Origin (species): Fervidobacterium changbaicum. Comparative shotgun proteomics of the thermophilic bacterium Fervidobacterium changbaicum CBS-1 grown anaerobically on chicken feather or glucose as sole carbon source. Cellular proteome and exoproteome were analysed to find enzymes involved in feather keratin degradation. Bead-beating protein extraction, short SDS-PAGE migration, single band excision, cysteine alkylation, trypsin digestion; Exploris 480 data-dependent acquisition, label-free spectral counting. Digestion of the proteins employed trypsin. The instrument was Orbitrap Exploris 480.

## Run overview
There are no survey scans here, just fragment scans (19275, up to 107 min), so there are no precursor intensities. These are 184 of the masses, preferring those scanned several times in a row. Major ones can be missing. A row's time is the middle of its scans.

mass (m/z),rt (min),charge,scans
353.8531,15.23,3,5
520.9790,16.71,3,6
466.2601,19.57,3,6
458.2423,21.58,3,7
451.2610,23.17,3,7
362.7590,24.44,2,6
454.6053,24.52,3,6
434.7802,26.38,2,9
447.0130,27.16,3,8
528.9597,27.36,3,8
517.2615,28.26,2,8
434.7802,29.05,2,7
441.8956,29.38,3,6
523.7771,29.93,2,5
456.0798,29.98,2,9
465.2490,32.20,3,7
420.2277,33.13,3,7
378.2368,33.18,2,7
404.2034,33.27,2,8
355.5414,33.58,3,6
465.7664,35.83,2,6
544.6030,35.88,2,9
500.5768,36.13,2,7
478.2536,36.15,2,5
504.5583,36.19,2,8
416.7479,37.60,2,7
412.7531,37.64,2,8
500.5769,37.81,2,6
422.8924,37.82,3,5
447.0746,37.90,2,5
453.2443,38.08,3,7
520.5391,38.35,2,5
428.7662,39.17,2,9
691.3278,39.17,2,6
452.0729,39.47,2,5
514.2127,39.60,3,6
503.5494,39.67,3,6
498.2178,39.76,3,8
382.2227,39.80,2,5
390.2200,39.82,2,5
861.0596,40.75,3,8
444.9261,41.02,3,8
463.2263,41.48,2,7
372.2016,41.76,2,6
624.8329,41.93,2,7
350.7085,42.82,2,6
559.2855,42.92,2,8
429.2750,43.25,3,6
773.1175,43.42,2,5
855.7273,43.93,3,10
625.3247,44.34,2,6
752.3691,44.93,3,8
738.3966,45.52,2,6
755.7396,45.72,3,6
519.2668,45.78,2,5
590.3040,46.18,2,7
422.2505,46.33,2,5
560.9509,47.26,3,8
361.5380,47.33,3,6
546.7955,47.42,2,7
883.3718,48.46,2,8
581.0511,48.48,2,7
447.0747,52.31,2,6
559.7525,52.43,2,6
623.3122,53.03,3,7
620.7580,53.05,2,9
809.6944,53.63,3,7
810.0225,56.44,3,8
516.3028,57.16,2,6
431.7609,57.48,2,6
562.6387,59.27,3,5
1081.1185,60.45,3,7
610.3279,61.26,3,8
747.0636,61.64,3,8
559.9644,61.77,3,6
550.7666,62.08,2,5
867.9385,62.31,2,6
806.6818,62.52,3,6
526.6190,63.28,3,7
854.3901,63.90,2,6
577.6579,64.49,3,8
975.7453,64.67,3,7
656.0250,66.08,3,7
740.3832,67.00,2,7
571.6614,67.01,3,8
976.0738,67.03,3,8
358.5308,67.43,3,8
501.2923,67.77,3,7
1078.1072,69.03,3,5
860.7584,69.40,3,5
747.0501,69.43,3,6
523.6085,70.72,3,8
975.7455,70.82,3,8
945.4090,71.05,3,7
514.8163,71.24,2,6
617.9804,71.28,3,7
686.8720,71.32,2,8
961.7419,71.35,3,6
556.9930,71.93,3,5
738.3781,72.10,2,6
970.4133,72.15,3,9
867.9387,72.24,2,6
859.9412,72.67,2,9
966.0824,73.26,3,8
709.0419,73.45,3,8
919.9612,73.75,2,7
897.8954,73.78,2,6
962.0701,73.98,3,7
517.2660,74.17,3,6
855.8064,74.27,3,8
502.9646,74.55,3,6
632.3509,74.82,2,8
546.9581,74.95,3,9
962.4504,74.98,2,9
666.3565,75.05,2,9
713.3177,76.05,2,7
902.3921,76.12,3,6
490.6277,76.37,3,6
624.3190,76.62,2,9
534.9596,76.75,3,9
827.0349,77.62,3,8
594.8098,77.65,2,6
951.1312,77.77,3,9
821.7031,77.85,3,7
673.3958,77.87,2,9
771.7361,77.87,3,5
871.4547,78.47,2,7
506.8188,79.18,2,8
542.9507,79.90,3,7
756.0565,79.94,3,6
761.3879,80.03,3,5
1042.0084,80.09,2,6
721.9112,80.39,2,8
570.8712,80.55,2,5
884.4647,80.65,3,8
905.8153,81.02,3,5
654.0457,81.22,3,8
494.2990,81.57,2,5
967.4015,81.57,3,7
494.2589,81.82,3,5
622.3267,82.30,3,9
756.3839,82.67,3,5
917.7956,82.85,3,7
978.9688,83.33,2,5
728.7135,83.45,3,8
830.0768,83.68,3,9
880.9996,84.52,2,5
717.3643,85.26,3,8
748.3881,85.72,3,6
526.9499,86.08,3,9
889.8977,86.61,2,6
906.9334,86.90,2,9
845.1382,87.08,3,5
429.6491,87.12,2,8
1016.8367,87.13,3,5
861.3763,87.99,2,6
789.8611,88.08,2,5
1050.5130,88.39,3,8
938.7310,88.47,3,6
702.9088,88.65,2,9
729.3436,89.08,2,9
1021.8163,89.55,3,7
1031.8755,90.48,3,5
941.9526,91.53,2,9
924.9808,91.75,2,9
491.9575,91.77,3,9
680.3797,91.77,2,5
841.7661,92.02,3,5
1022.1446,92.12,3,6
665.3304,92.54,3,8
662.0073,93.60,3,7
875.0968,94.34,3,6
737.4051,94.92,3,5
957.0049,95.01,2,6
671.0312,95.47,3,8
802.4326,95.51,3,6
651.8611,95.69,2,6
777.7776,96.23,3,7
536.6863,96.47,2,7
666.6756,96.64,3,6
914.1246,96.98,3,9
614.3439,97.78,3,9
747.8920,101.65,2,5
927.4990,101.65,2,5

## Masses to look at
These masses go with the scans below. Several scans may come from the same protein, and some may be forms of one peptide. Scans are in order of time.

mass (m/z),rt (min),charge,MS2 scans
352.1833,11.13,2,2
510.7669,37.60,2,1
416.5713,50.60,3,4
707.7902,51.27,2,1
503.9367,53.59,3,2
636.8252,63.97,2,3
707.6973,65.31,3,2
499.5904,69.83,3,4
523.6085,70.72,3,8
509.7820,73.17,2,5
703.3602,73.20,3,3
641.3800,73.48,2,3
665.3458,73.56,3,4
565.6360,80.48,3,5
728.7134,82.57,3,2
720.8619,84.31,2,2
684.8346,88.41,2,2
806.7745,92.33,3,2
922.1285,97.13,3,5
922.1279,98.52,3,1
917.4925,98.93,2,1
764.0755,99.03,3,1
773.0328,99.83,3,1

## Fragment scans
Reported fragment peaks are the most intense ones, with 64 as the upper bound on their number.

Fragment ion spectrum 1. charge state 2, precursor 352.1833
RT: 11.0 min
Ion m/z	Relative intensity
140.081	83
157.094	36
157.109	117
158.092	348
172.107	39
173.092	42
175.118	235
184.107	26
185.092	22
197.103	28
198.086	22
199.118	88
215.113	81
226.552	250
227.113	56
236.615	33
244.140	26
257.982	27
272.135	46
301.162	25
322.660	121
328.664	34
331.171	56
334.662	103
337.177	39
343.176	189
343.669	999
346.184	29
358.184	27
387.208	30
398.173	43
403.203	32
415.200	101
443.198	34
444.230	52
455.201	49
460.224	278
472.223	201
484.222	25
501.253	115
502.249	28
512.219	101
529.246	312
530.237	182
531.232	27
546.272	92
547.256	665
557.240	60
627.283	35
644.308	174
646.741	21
Peak assignments:
* 175.118 = y1 +R
* 346.184 = y4 +GGG
* 403.203 = y5 +G
* 460.224 = y6 +G
* 547.256 = y7 +S
* 244.140 = b2 +RS
* 301.162 = b3 +G
* 358.184 = b4 +G
* 415.200 = b5 +G
* 472.223 = b6 +G
* 236.615 = b6++
* 529.246 = b7 +G
* 157.109 = y1-H2O
* 158.092 = y1-NH3
* 215.113 = y2-NH3
* 272.135 = y3-NH3
* 443.198 = y6-NH3
* 530.237 = y7-NH3
* 227.113 = b2-NH3
* 398.173 = b5-NH3
* 455.201 = b6-NH3
* 512.219 = b7-NH3
* 387.208 = a5
* 444.230 = a6
* 501.253 = a7
* 343.176 = parent-H2O++
* 343.669 = parent-NH3++
Best hit: RSGGGGGR - very strong
Source protein: Keratin, type II cytoskeletal 1 (KRT1, P04264, Homo sapiens) (or a close relative), a common contaminant

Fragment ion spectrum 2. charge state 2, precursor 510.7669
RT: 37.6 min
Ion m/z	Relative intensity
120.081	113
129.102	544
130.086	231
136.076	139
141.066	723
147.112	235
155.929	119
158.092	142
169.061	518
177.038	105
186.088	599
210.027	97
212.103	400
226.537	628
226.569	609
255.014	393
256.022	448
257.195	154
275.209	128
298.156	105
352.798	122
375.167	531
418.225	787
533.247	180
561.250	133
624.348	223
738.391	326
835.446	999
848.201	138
Peak assignments:
* 147.112 = y1 +K
* 275.209 = y2 +K
* 624.348 = y4 +YW
* 738.391 = y5 +N
* 835.446 = y6 +P
* 418.225 = y6++
* 186.088 = b2 +AN
* 129.102 = y1-H2O
* 130.086 = y1-NH3
* 257.195 = y2-H2O
* 169.061 = b2-NH3
* 158.092 = a2
* 212.103 = int(NP)
* 375.167 = int(PNY)
* 136.076 = imm Y
Best hit: ANPNYWKK - very strong
Source protein: Peptide ABC transporter substrate-binding protein (CBS1_06675, A0ABX5QSF3)

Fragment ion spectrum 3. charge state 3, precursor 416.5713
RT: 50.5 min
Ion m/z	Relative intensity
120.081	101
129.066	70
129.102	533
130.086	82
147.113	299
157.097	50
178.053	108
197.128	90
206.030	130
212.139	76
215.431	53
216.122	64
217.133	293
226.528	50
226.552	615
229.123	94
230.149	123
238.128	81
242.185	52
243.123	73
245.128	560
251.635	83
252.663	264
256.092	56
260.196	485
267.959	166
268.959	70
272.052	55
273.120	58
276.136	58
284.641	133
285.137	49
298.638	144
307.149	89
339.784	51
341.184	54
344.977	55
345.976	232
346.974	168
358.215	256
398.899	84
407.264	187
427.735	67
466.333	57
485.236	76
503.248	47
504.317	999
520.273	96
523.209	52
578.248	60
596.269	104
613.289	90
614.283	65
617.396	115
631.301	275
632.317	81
Peak assignments:
* 147.113 = y1 +K
* 260.196 = y2 +L
* 407.264 = y3 +F
* 504.317 = y4 +P
* 252.663 = y4++
* 617.396 = y5 +L
* 230.149 = b2 +TK
* 503.248 = b5 +DGT
* 631.301 = b6 +Q
* 129.102 = y1-H2O
* 130.086 = y1-NH3
* 242.185 = y2-H2O
* 212.139 = b2-H2O
* 485.236 = b5-H2O
* 243.123 = b5-H2O++
* 613.289 = b6-H2O
* 614.283 = b6-NH3
* 307.149 = b6-H2O++
* 217.133 = int(PF-CO)
* 245.128 = int(PF)
* 120.081 = imm F
Best hit: TKDGTQLPFLK - very strong
Source protein: Peptide ABC transporter substrate-binding protein (CBS1_06675, A0ABX5QSF3)

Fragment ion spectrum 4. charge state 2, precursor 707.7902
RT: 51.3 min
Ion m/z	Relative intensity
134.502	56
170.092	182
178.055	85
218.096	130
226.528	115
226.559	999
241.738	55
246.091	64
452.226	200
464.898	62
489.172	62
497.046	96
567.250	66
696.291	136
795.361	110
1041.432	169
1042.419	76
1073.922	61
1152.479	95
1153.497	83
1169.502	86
Peak assignments:
* 452.226 = y3 +YRN
* 567.250 = y4 +D
* 696.291 = y5 +E
* 795.361 = y6 +V
* 1041.432 = y8 +DM
* 1169.502 = y9 +Q
* 246.091 = b2 +NM
* 489.172 = b4 +QD
* 1152.479 = y9-NH3
* 218.096 = a2
Best hit: NMQDMVEDYRN - very strong
Source protein: Keratin, type II cytoskeletal 1 (KRT1, P04264, Homo sapiens) (or a close relative), a common contaminant

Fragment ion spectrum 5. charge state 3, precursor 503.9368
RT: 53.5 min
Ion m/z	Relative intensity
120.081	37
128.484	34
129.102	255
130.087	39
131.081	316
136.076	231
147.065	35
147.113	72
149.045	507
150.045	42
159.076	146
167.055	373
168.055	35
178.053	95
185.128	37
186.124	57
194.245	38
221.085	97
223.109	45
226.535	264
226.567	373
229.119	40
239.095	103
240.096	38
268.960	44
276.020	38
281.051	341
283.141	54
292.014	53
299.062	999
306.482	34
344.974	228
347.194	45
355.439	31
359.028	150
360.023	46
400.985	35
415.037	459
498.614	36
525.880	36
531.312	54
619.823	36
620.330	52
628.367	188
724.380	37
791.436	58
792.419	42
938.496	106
Peak assignments:
* 147.113 = y1 +K
* 347.194 = y3 +AE
* 531.312 = y5 +AL
* 628.367 = y6 +P
* 791.436 = y7 +Y
* 938.496 = y8 +F
* 619.823 = y11++ +DGK
* 159.076 = b2 +SA
* 129.102 = y1-H2O
* 130.087 = y1-NH3
* 131.081 = a2
* 120.081 = imm F
* 136.076 = imm Y
* 620.330 = y11++ 13C
Best hit: SAIDGKFYPALAEK - very strong
Source protein: Peptide ABC transporter substrate-binding protein (CBS1_06675, A0ABX5QSF3)

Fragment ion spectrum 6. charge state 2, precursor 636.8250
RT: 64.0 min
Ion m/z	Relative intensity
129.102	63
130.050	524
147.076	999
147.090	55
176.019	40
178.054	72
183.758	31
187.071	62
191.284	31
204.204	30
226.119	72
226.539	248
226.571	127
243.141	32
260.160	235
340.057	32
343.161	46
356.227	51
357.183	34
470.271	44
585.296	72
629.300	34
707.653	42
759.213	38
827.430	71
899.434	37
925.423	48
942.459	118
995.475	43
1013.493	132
Peak assignments:
* 147.076 = y1 +Q
* 260.160 = y2 +L
* 243.141 = b2 +NK
* 356.227 = b3 +L
* 470.271 = b4 +N
* 585.296 = b5 +D
* 827.430 = b7 +LE
* 942.459 = b8 +D
* 1013.493 = b9 +A
* 130.050 = y1-NH3
* 226.119 = b2-NH3
* 925.423 = b8-NH3
* 995.475 = b9-H2O
* 187.071 = int(DA)
* 343.161 = int(LND)
Best hit: NKLNDLEDALQ - very strong
Source protein: Keratin, type II cytoskeletal 1 (KRT1, P04264, Homo sapiens) (or a close relative), a common contaminant

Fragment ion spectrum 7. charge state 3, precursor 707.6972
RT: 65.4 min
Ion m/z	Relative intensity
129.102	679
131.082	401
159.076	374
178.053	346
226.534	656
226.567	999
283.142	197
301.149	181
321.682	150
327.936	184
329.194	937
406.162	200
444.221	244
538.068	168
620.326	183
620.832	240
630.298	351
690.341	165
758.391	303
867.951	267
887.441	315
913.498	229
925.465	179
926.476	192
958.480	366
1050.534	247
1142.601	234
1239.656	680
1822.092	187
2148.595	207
Compared with scan 5, this peptide measures about 611.28 Da heavier. Recurring here: scan 5's b2. Moved by the same mass: scan 5's y1 to 758.391 (y6 here), y3 to 958.480 (y8 here), y5 to 1142.601 (y10 here), y6 to 1239.656 (y11 here).
Peak assignments:
* 329.194 = y3 +GPR
* 444.221 = y4 +D
* 630.298 = y5 +W
* 758.391 = y6 +K
* 887.441 = y7 +E
* 958.480 = y8 +A
* 1142.601 = y10 +AL
* 1239.656 = y11 +P
* 620.326 = y11++
* 867.951 = y15++
* 159.076 = b2 +SA
* 1050.534 = b10
* 925.465 = b17++
* 131.082 = a2
* 301.149 = int(DGK)
* 620.832 = y11++ 13C
Best hit: SAIDGKFYPALAEKWDGPR - very strong
Source protein: Peptide ABC transporter substrate-binding protein (CBS1_06675, A0ABX5QSF3)

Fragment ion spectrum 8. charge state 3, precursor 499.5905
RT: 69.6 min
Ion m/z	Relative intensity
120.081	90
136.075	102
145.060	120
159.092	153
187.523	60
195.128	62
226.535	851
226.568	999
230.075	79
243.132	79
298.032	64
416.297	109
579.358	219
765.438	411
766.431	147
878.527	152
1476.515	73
Peak assignments:
* 416.297 = y3 +LRK
* 579.358 = y4 +Y
* 765.438 = y5 +W
* 878.527 = y6 +I
* 230.075 = b3 +DGG
* 145.060 = a2
* 136.075 = imm Y
* 159.092 = imm W
Best hit: DGGM[Oxidation]EIIWYLRK - weak / DGGM[Oxidation]EIIWYIRK - weak
Source protein: Peptide ABC transporter substrate-binding protein (CBS1_06675, A0ABX5QSF3)

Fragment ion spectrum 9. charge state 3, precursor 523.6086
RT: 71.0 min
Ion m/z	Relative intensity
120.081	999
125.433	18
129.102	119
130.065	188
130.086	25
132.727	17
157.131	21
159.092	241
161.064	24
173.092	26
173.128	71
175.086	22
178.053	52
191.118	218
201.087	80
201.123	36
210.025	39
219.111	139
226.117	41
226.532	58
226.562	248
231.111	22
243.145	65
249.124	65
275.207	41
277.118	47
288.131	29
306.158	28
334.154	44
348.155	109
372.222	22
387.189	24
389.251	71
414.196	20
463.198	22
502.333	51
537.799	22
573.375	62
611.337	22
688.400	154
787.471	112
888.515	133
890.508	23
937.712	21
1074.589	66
Peak assignments:
* 275.207 = y2 +KK
* 389.251 = y3 +N
* 502.333 = y4 +I
* 573.375 = y5 +A
* 688.400 = y6 +D
* 787.471 = y7 +V
* 888.515 = y8 +T
* 1074.589 = y9 +W
* 537.799 = y9++
* 611.337 = y10++ +F
* 219.111 = b2 +FA
* 348.155 = b3 +E
* 129.102 = y1-H2O
* 130.086 = y1-NH3
* 372.222 = y3-NH3
* 191.118 = a2
* 173.092 = int(AE-CO)
* 173.128 = int(TV-CO)
* 201.087 = int(AE)
* 201.123 = int(TV)
* 243.145 = int(NK)
* 249.124 = int(EF-CO)
* 277.118 = int(EF)
* 306.158 = int(FW-CO)
* 334.154 = int(FW)
* 387.189 = int(TVDA)
* 414.196 = int(DAIN)
* 463.198 = int(EFW)
* 120.081 = imm F
* 159.092 = imm W
Best hit: FAEFWTVDAINKK - very strong
Source protein: Peptide ABC transporter substrate-binding protein (CBS1_06675, A0ABX5QSF3)

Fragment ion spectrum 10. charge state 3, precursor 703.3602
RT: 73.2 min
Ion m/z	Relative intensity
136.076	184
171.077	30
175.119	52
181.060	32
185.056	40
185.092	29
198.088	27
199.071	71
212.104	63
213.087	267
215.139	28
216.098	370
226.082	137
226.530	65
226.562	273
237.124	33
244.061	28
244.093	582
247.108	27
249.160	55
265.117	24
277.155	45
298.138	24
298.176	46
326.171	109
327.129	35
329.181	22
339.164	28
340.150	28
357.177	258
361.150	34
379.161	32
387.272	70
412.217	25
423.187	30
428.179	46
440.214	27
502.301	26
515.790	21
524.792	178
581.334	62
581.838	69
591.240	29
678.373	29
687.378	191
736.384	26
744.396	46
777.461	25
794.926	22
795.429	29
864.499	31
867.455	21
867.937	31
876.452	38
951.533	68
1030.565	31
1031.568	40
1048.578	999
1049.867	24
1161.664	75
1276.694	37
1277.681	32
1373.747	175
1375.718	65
Peak assignments:
* 175.119 = y1 +R
* 387.272 = y3 +VI
* 502.301 = y4 +D
* 777.461 = y6 +FK
* 864.499 = y7 +S
* 951.533 = y8 +S
* 1048.578 = y9 +P
* 524.792 = y9++
* 1161.664 = y10 +I
* 581.334 = y10++
* 1276.694 = y11 +D
* 1373.747 = y12 +P
* 687.378 = y12++
* 744.396 = y13++ +N
* 794.926 = y14++ +T
* 876.452 = y15++ +Y
* 244.093 = b2 +NE
* 357.177 = b3 +I
* 1030.565 = y9-H2O
* 515.790 = y9-H2O++
* 678.373 = y12-H2O++
* 867.455 = y15-H2O++
* 867.937 = y15-NH3++
* 226.082 = b2-H2O
* 339.164 = b3-H2O
* 340.150 = b3-NH3
* 216.098 = a2
* 329.181 = a3
* 185.092 = int(PS)
* 212.104 = int(NP)
* 213.087 = int(PD)
* 237.124 = int(YT-CO)
* 247.108 = int(YT-H2O)
* 249.160 = int(IY-CO)
* 265.117 = int(YT)
* 277.155 = int(IY)
* 298.176 = int(IPS)
* 326.171 = int(PDI)
* 327.129 = int(NPD)
* 361.150 = int(YTN-H2O)
* 379.161 = int(YTN)
* 428.179 = int(TNPD)
* 440.214 = int(NPDI)
* 136.076 = imm Y
* 581.838 = y10++ 13C
* 795.429 = y14++ 13C
Best hit: NEIYTNPDIPSSFKDVIR - very strong
Source protein: Peptide ABC transporter substrate-binding protein (CBS1_06675, A0ABX5QSF3)

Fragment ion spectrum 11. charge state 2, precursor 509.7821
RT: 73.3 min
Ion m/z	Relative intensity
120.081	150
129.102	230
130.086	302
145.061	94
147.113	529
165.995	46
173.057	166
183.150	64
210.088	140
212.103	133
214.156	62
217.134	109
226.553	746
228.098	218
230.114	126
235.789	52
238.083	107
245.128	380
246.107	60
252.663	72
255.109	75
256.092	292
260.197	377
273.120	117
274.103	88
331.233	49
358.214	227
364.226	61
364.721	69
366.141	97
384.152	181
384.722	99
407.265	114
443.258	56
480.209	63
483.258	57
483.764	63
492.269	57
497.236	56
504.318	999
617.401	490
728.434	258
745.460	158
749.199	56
Compared with scan 3, this peptide measures about 229.14 Da lighter. Shared peaks include that scan's y1, y2, y3, y4, y4++ and y5. Moved by the same mass: scan 3's b5 to 274.103 (b3 here).
Peak assignments:
* 147.113 = y1 +K
* 260.197 = y2 +L
* 407.265 = y3 +F
* 504.318 = y4 +P
* 252.663 = y4++
* 617.401 = y5 +L
* 745.460 = y6 +Q
* 173.057 = b2 +DG
* 274.103 = b3 +T
* 129.102 = y1-H2O
* 130.086 = y1-NH3
* 728.434 = y6-NH3
* 364.721 = y6-NH3++
* 443.258 = y8-H2O++
* 256.092 = b3-H2O
* 384.152 = b4-H2O
* 497.236 = b5-H2O
* 145.061 = a2
* 246.107 = a3
* 212.103 = int(TQ-H2O)
* 217.134 = int(PF-CO)
* 230.114 = int(TQ)
* 245.128 = int(PF)
* 358.214 = int(LPF)
* 120.081 = imm F
Best hit: DGTQLPFLK - very strong
Source protein: Peptide ABC transporter substrate-binding protein (CBS1_06675, A0ABX5QSF3)

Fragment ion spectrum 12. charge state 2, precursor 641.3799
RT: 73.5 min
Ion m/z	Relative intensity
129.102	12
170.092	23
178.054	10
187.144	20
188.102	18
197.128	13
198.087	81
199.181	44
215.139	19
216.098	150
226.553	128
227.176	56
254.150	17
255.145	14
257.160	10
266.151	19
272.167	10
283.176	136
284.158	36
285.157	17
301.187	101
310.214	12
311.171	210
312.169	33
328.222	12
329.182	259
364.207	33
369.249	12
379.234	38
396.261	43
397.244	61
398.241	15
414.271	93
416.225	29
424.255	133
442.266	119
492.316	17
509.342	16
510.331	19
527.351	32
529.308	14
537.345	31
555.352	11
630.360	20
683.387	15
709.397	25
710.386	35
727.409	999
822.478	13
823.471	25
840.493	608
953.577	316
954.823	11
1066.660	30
Peak assignments:
* 416.225 = y4
* 529.308 = y5 +L
* 630.360 = y6 +T
* 727.409 = y7 +P
* 364.207 = y7++
* 840.493 = y8 +L
* 1066.660 = y10 +LI
* 216.098 = b3 +GGT
* 329.182 = b4 +L
* 442.266 = b5 +I
* 555.352 = b6 +L
* 255.145 = y2-NH3
* 312.169 = y3-NH3
* 709.397 = y7-H2O
* 710.386 = y7-NH3
* 822.478 = y8-H2O
* 823.471 = y8-NH3
* 198.087 = b3-H2O
* 311.171 = b4-H2O
* 424.255 = b5-H2O
* 537.345 = b6-H2O
* 188.102 = a3
* 301.187 = a4
* 414.271 = a5
* 527.351 = a6
* 187.144 = int(TL-CO)
* 197.128 = int(TL-H2O)
* 199.181 = int(LI-CO)
* 215.139 = int(TL)
* 227.176 = int(LI)
* 310.214 = int(TLI-H2O)
* 328.222 = int(TLI)
Best hit: GGTLILPTLSGPR - weak / GGTLIIPTLSGPR - weak
Source protein: Peptide ABC transporter substrate-binding protein (CBS1_06675, A0ABX5QSF3)

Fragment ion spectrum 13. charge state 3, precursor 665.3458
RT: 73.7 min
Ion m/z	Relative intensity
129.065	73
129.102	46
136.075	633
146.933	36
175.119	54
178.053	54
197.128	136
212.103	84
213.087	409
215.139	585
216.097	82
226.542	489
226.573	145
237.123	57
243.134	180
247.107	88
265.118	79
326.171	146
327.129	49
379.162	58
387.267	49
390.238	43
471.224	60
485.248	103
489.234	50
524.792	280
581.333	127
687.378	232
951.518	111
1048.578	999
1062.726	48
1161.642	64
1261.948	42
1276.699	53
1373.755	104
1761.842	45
Compared with scan 10, the neutral mass is about 114.04 Da lighter. Shared peaks include scan 10's y8, y9, y9++, y10, y10++, y11, y12 and y12++. Moved by the same mass: that scan's b3 to 243.134 (b2 here).
Peak assignments:
* 175.119 = y1 +R
* 387.267 = y3 +VI
* 951.518 = y8
* 1048.578 = y9 +P
* 524.792 = y9++
* 1161.642 = y10 +I
* 581.333 = y10++
* 1276.699 = y11 +D
* 1373.755 = y12 +P
* 687.378 = y12++
* 243.134 = b2 +EI
* 489.234 = b4-H2O
* 215.139 = a2
* 212.103 = int(NP)
* 213.087 = int(PD)
* 216.097 = int(TN)
* 237.123 = int(YT-CO)
* 247.107 = int(YT-H2O)
* 265.118 = int(YT)
* 326.171 = int(PDI)
* 327.129 = int(NPD)
* 379.162 = int(YTN)
* 136.075 = imm Y
Best hit: EIYTNPDIPSSFKDVIR - very strong
Source protein: Peptide ABC transporter substrate-binding protein (CBS1_06675, A0ABX5QSF3)

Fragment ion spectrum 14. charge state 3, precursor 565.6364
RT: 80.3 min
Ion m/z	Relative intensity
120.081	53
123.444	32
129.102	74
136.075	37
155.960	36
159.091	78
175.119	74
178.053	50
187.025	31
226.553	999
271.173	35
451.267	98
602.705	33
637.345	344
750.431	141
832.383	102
Peak assignments:
* 175.119 = y1 +R
* 451.267 = y3 +YL
* 637.345 = y4 +W
* 750.431 = y5 +I
* 832.383 = b8
* 271.173 = y2-NH3
* 136.075 = imm Y
* 159.091 = imm W
Best hit: LTKDGGMEIIWYLR - weak / LTKDGGMEIIWYIR - weak
Source protein: Peptide ABC transporter substrate-binding protein (CBS1_06675, A0ABX5QSF3)

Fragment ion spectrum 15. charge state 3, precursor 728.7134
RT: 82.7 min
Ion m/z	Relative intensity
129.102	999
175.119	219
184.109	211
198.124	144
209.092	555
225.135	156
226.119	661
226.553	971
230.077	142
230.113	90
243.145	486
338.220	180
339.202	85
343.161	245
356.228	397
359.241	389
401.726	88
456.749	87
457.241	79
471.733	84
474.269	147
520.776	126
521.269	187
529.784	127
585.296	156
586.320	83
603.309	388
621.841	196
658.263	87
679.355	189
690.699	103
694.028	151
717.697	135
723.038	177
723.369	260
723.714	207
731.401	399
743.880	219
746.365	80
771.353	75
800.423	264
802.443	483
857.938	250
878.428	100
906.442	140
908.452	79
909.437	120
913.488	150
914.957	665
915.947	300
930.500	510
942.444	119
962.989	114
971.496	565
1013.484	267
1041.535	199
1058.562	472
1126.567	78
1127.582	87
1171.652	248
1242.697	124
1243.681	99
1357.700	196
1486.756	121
Compared with scan 6, this peptide measures about 911.48 Da heavier. The peaks in common include that scan's b2, b3, b5, b8 and b9. Shifted by that mass: scan 6's y1 to 1058.562 (y9 here), y2 to 1171.652 (y10 here).
Peak assignments:
* 175.119 = y1 +R
* 359.241 = y3 +LA
* 474.269 = y4 +D
* 603.309 = y5 +E
* 731.401 = y6 +K
* 802.443 = y7 +A
* 401.726 = y7++
* 930.500 = y8 +Q
* 1058.562 = y9 +Q
* 529.784 = y9++
* 1171.652 = y10 +L
* 586.320 = y10++
* 1242.697 = y11 +A
* 621.841 = y11++
* 1357.700 = y12 +D
* 679.355 = y12++
* 1486.756 = y13 +E
* 743.880 = y13++
* 800.423 = y14++ +L
* 857.938 = y15++ +D
* 914.957 = y16++ +N
* 971.496 = y17++ +L
* 690.699 = y18+++ +K
* 243.145 = b2 +NK
* 356.228 = b3 +L
* 585.296 = b5 +ND
* 942.444 = b8 +LED
* 471.733 = b8++
* 1013.484 = b9 +A
* 1126.567 = b10 +L
* 457.241 = y4-NH3
* 913.488 = y8-NH3
* 456.749 = y8-H2O++
* 1041.535 = y9-NH3
* 520.776 = y9-H2O++
* 521.269 = y9-NH3++
* 906.442 = y16-NH3++
* 962.989 = y17-NH3++
* 225.135 = b2-H2O
* 226.119 = b2-NH3
* 338.220 = b3-H2O
* 339.202 = b3-NH3
* 723.038 = parent-NH3+++
* 230.077 = int(ND)
* 343.161 = int(LND)
* 723.369 = parent-NH3+++ 13C
Best hit: NKLNDLEDALQQAKEDLAR - very strong
Source protein: Keratin, type II cytoskeletal 1 (KRT1, P04264, Homo sapiens) (or a close relative), a common contaminant

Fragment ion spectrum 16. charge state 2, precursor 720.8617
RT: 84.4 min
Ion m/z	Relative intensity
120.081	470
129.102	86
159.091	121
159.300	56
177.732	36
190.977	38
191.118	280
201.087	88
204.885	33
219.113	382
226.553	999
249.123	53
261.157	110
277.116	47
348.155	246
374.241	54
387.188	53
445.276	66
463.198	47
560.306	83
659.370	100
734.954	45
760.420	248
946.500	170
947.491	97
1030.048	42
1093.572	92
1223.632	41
Relative to scan 9, this peptide measures about 128.10 Da lighter. Recurring here: that scan's b2 and b3. Moved by the same mass: scan 9's y3 to 261.157 (y2 here), y4 to 374.241 (y3 here), y5 to 445.276 (y4 here), y6 to 560.306 (y5 here), y7 to 659.370 (y6 here).
Peak assignments:
* 261.157 = y2 +NK
* 374.241 = y3 +I
* 445.276 = y4 +A
* 560.306 = y5 +D
* 659.370 = y6 +V
* 760.420 = y7 +T
* 946.500 = y8 +W
* 1093.572 = y9 +F
* 219.113 = b2 +FA
* 348.155 = b3 +E
* 129.102 = y1-H2O
* 191.118 = a2
* 201.087 = int(AE)
* 249.123 = int(EF-CO)
* 277.116 = int(EF)
* 387.188 = int(TVDA)
* 463.198 = int(EFW)
* 120.081 = imm F
* 159.091 = imm W
Best hit: FAEFWTVDAINK - very strong
Source protein: Peptide ABC transporter substrate-binding protein (CBS1_06675, A0ABX5QSF3)

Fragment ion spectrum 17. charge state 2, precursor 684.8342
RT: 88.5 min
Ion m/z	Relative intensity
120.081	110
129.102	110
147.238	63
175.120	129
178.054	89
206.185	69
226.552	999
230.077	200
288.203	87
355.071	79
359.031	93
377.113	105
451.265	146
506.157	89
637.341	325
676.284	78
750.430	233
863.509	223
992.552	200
Peak assignments:
* 175.120 = y1 +R
* 288.203 = y2 +L
* 451.265 = y3 +Y
* 637.341 = y4 +W
* 750.430 = y5 +I
* 863.509 = y6 +I
* 992.552 = y7 +E
* 230.077 = b3 +DGG
* 377.113 = b4 +M[Oxidation]
* 506.157 = b5 +E
Best hit: DGGM[Oxidation]EIIWYLR - weak / DGGM[Oxidation]EIIWYIR - weak
Source protein: Peptide ABC transporter substrate-binding protein (CBS1_06675, A0ABX5QSF3)

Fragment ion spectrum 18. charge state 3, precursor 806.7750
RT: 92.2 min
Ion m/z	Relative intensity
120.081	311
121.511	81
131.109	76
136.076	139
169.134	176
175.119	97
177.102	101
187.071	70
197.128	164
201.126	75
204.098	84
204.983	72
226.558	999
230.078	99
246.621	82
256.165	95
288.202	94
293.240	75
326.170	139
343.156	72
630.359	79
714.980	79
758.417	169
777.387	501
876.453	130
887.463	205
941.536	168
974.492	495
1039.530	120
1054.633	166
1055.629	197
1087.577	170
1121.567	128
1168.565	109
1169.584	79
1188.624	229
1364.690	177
Peak assignments:
* 175.119 = y1 +R
* 777.387 = y6
* 876.453 = y7 +V
* 1039.530 = y8 +Y
* 1168.565 = y9 +E
* 1364.690 = y11 +PV
* 941.536 = b9
* 1054.633 = b10 +I
* 326.170 = int(PVE)
* 120.081 = imm F
* 136.076 = imm Y
* 1055.629 = b10 13C
Best hit: KEIVGLGPFIPVEYVPDQYVR - weak / KELVGLGPFIPVEYVPDQYVR - weak
Source protein: Peptide ABC transporter substrate-binding protein (CBS1_06675, A0ABX5QSF3)

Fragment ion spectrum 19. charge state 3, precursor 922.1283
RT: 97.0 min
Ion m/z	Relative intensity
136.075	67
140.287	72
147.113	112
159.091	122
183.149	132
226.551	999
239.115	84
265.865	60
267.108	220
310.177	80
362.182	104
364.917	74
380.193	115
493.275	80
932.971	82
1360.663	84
Peak assignments:
* 147.113 = y1 +K
* 310.177 = y2 +Y
* 267.108 = b2 +HE
* 380.193 = b3 +L
* 493.275 = b4 +L
* 362.182 = b3-H2O
* 239.115 = a2
* 136.075 = imm Y
* 159.091 = imm W
Best hit: HELLWKPIEQMTLEDYWEIYK - strong

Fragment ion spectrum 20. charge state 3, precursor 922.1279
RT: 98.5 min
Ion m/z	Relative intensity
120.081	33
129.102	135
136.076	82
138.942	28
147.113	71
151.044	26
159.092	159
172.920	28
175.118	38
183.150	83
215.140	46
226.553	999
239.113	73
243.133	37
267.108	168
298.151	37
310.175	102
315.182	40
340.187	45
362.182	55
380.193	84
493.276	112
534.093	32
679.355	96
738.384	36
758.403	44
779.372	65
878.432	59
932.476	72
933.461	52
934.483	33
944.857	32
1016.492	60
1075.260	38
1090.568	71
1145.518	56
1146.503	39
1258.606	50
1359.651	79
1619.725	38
The same precursor as scan 19, but 2 min later. The peaks in common include scan 19's b2, b3, b4, y1 and y2.
Peak assignments:
* 147.113 = y1 +K
* 310.175 = y2 +Y
* 738.384 = y5 +WEI
* 1016.492 = y7 +DY
* 1145.518 = y8 +E
* 1258.606 = y9 +L
* 1359.651 = y10 +T
* 267.108 = b2 +HE
* 380.193 = b3 +L
* 493.276 = b4 +L
* 679.355 = b5 +W
* 340.187 = b5++
* 932.476 = b15++
* 129.102 = y1-H2O
* 362.182 = b3-H2O
* 239.113 = a2
* 215.140 = int(TL)
* 243.133 = int(EL)
* 315.182 = int(WK)
* 136.076 = imm Y
* 159.092 = imm W
Best hit: HELLWKPIEQMTLEDYWEIYK - very strong

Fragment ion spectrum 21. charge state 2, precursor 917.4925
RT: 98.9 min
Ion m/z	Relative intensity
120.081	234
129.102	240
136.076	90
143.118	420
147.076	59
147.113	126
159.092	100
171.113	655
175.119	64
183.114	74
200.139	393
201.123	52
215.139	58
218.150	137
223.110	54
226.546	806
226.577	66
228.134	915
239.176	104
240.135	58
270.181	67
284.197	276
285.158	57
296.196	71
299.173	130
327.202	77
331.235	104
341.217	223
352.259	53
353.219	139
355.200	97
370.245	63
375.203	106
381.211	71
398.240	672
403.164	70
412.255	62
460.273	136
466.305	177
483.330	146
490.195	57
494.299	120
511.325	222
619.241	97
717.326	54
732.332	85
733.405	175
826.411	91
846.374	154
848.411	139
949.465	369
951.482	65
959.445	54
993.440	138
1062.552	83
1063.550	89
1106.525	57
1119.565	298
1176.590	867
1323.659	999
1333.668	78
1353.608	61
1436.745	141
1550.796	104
Peak assignments:
* 147.113 = y1 +K
* 218.150 = y2 +A
* 331.235 = y3 +I
* 460.273 = y4 +E
* 848.411 = y7 +DC[Carbamidomethyl]L
* 949.465 = y8 +T
* 1062.552 = y9 +I
* 1119.565 = y10 +G
* 1176.590 = y11 +G
* 1323.659 = y12 +F
* 1436.745 = y13 +I
* 1550.796 = y14 +N
* 171.113 = b2 +AV
* 284.197 = b3 +L
* 398.240 = b4 +N
* 511.325 = b5 +I
* 129.102 = y1-H2O
* 200.139 = y2-H2O
* 201.123 = y2-NH3
* 381.211 = b4-NH3
* 494.299 = b5-NH3
* 143.118 = a2
* 370.245 = a4
* 483.330 = a5
* 215.139 = int(IT)
* 228.134 = int(LN)
* 327.202 = int(VLN)
* 341.217 = int(LNI)
* 375.203 = int(NIF)
* 403.164 = int(C[Carbamidomethyl]LE)
* 490.195 = int(ITDC[Carbamidomethyl])
* 120.081 = imm F
* 1063.550 = y9 13C
Best hit: AVLNIFGGITDC[Carbamidomethyl]LEIAK - very strong

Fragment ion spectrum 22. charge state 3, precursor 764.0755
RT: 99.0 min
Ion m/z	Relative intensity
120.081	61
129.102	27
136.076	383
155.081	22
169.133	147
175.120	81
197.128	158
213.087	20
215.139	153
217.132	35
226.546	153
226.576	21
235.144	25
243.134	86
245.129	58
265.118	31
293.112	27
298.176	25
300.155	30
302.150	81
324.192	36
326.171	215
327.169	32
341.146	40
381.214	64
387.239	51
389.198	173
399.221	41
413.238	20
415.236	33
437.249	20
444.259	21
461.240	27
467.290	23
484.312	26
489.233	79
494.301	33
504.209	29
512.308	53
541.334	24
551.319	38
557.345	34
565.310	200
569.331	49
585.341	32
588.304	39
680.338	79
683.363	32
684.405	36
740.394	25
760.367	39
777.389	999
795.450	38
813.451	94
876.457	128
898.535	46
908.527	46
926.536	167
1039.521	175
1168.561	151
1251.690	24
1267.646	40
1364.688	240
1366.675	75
Peak assignments:
* 175.120 = y1 +R
* 437.249 = y3 +YV
* 565.310 = y4 +Q
* 680.338 = y5 +D
* 777.389 = y6 +P
* 389.198 = y6++
* 876.457 = y7 +V
* 1039.521 = y8 +Y
* 1168.561 = y9 +E
* 1364.688 = y11 +PV
* 683.363 = y18+++
* 243.134 = b2 +EI
* 399.221 = b4 +VG
* 512.308 = b5 +L
* 569.331 = b6 +G
* 813.451 = b8 +PF
* 926.536 = b9 +I
* 1251.690 = b12 +PVE
* 760.367 = y6-NH3
* 324.192 = b3-H2O
* 381.214 = b4-H2O
* 494.301 = b5-H2O
* 551.319 = b6-H2O
* 908.527 = b9-H2O
* 215.139 = a2
* 484.312 = a5
* 541.334 = a6
* 898.535 = a9
* 155.081 = int(GP)
* 169.133 = int(PV-CO)
* 197.128 = int(PV)
* 213.087 = int(PD)
* 217.132 = int(PF-CO)
* 245.129 = int(PF)
* 265.118 = int(EY-CO)
* 293.112 = int(EY)
* 302.150 = int(GPF)
* 326.171 = int(PVE)
* 341.146 = int(PDQ)
* 415.236 = int(LGPF)
* 489.233 = int(PVEY)
* 504.209 = int(PDQY)
* 588.304 = int(PVEYV)
* 120.081 = imm F
* 136.076 = imm Y
Best hit: EIVGLGPFIPVEYVPDQYVR - weak / ELVGLGPFIPVEYVPDQYVR - weak
Source protein: Peptide ABC transporter substrate-binding protein (CBS1_06675, A0ABX5QSF3)

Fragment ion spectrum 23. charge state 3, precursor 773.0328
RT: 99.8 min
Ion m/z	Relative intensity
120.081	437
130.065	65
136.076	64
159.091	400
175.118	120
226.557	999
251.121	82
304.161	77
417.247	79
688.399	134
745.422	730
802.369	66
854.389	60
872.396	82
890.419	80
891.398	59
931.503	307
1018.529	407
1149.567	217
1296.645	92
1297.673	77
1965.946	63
Peak assignments:
* 175.118 = y1 +R
* 304.161 = y2 +E
* 417.247 = y3 +I
* 688.399 = y6 +GTL
* 745.422 = y7 +G
* 931.503 = y8 +W
* 1018.529 = y9 +S
* 1149.567 = y10 +M
* 1296.645 = y11 +F
* 890.419 = b9
* 872.396 = b9-H2O
* 120.081 = imm F
* 159.091 = imm W
Best hit: ETSSSDVIAMFMSWGGTLIER - very strong
Source protein: Peptide ABC transporter substrate-binding protein (CBS1_06675, A0ABX5QSF3)

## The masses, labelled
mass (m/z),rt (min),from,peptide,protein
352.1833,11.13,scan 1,RSGGGGGR,"KRT1 of Homo sapiens (or a close relative), a contaminant"
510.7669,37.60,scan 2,ANPNYWKK,Peptide ABC transporter substrate-binding protein (A0ABX5QSF3)
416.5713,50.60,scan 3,TKDGTQLPFLK,Peptide ABC transporter substrate-binding protein (A0ABX5QSF3)
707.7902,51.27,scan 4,NMQDMVEDYRN,"KRT1 of Homo sapiens (or a close relative), a contaminant"
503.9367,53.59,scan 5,SAIDGKFYPALAEK,Peptide ABC transporter substrate-binding protein (A0ABX5QSF3)
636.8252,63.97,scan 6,NKLNDLEDALQ,"KRT1 of Homo sapiens (or a close relative), a contaminant"
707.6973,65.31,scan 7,SAIDGKFYPALAEKWDGPR,Peptide ABC transporter substrate-binding protein (A0ABX5QSF3)
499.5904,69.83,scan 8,DGGM[Oxidation]EIIWYLRK (I or L uncertain),Peptide ABC transporter substrate-binding protein (A0ABX5QSF3)
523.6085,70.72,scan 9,FAEFWTVDAINKK,Peptide ABC transporter substrate-binding protein (A0ABX5QSF3)
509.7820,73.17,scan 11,DGTQLPFLK,Peptide ABC transporter substrate-binding protein (A0ABX5QSF3)
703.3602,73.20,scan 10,NEIYTNPDIPSSFKDVIR,Peptide ABC transporter substrate-binding protein (A0ABX5QSF3)
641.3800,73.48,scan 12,GGTLILPTLSGPR (I or L uncertain),Peptide ABC transporter substrate-binding protein (A0ABX5QSF3)
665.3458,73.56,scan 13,EIYTNPDIPSSFKDVIR,Peptide ABC transporter substrate-binding protein (A0ABX5QSF3)
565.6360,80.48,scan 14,LTKDGGMEIIWYLR (I or L uncertain),Peptide ABC transporter substrate-binding protein (A0ABX5QSF3)
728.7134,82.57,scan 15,NKLNDLEDALQQAKEDLAR,"KRT1 of Homo sapiens (or a close relative), a contaminant"
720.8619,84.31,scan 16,FAEFWTVDAINK,Peptide ABC transporter substrate-binding protein (A0ABX5QSF3)
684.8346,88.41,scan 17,DGGM[Oxidation]EIIWYLR (I or L uncertain),Peptide ABC transporter substrate-binding protein (A0ABX5QSF3)
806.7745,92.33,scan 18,KEIVGLGPFIPVEYVPDQYVR (I or L uncertain),Peptide ABC transporter substrate-binding protein (A0ABX5QSF3)
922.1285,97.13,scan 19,HELLWKPIEQMTLEDYWEIYK,-
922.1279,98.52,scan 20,HELLWKPIEQMTLEDYWEIYK,-
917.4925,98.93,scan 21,AVLNIFGGITDC[Carbamidomethyl]LEIAK,-
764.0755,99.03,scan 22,EIVGLGPFIPVEYVPDQYVR (I or L uncertain),Peptide ABC transporter substrate-binding protein (A0ABX5QSF3)
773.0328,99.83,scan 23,ETSSSDVIAMFMSWGGTLIER,Peptide ABC transporter substrate-binding protein (A0ABX5QSF3)

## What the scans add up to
- Scans 1, 4, 6 and 15: 4 peptides of Keratin, type II cytoskeletal 1 (KRT1, P04264, Homo sapiens), a common contaminant. These scans cover residues 38-45, 258-268 and 442-460 of its 644 residues.
- Scans 2, 3, 5, 7, 8, 9, 10, 11, 12, 13, 14, 16, 17, 18, 22 and 23: 16 peptides of Peptide ABC transporter substrate-binding protein (CBS1_06675, A0ABX5QSF3). These scans cover residues 31-43, 52-106, 126-143, 195-227 and 230-248 of its 582 residues.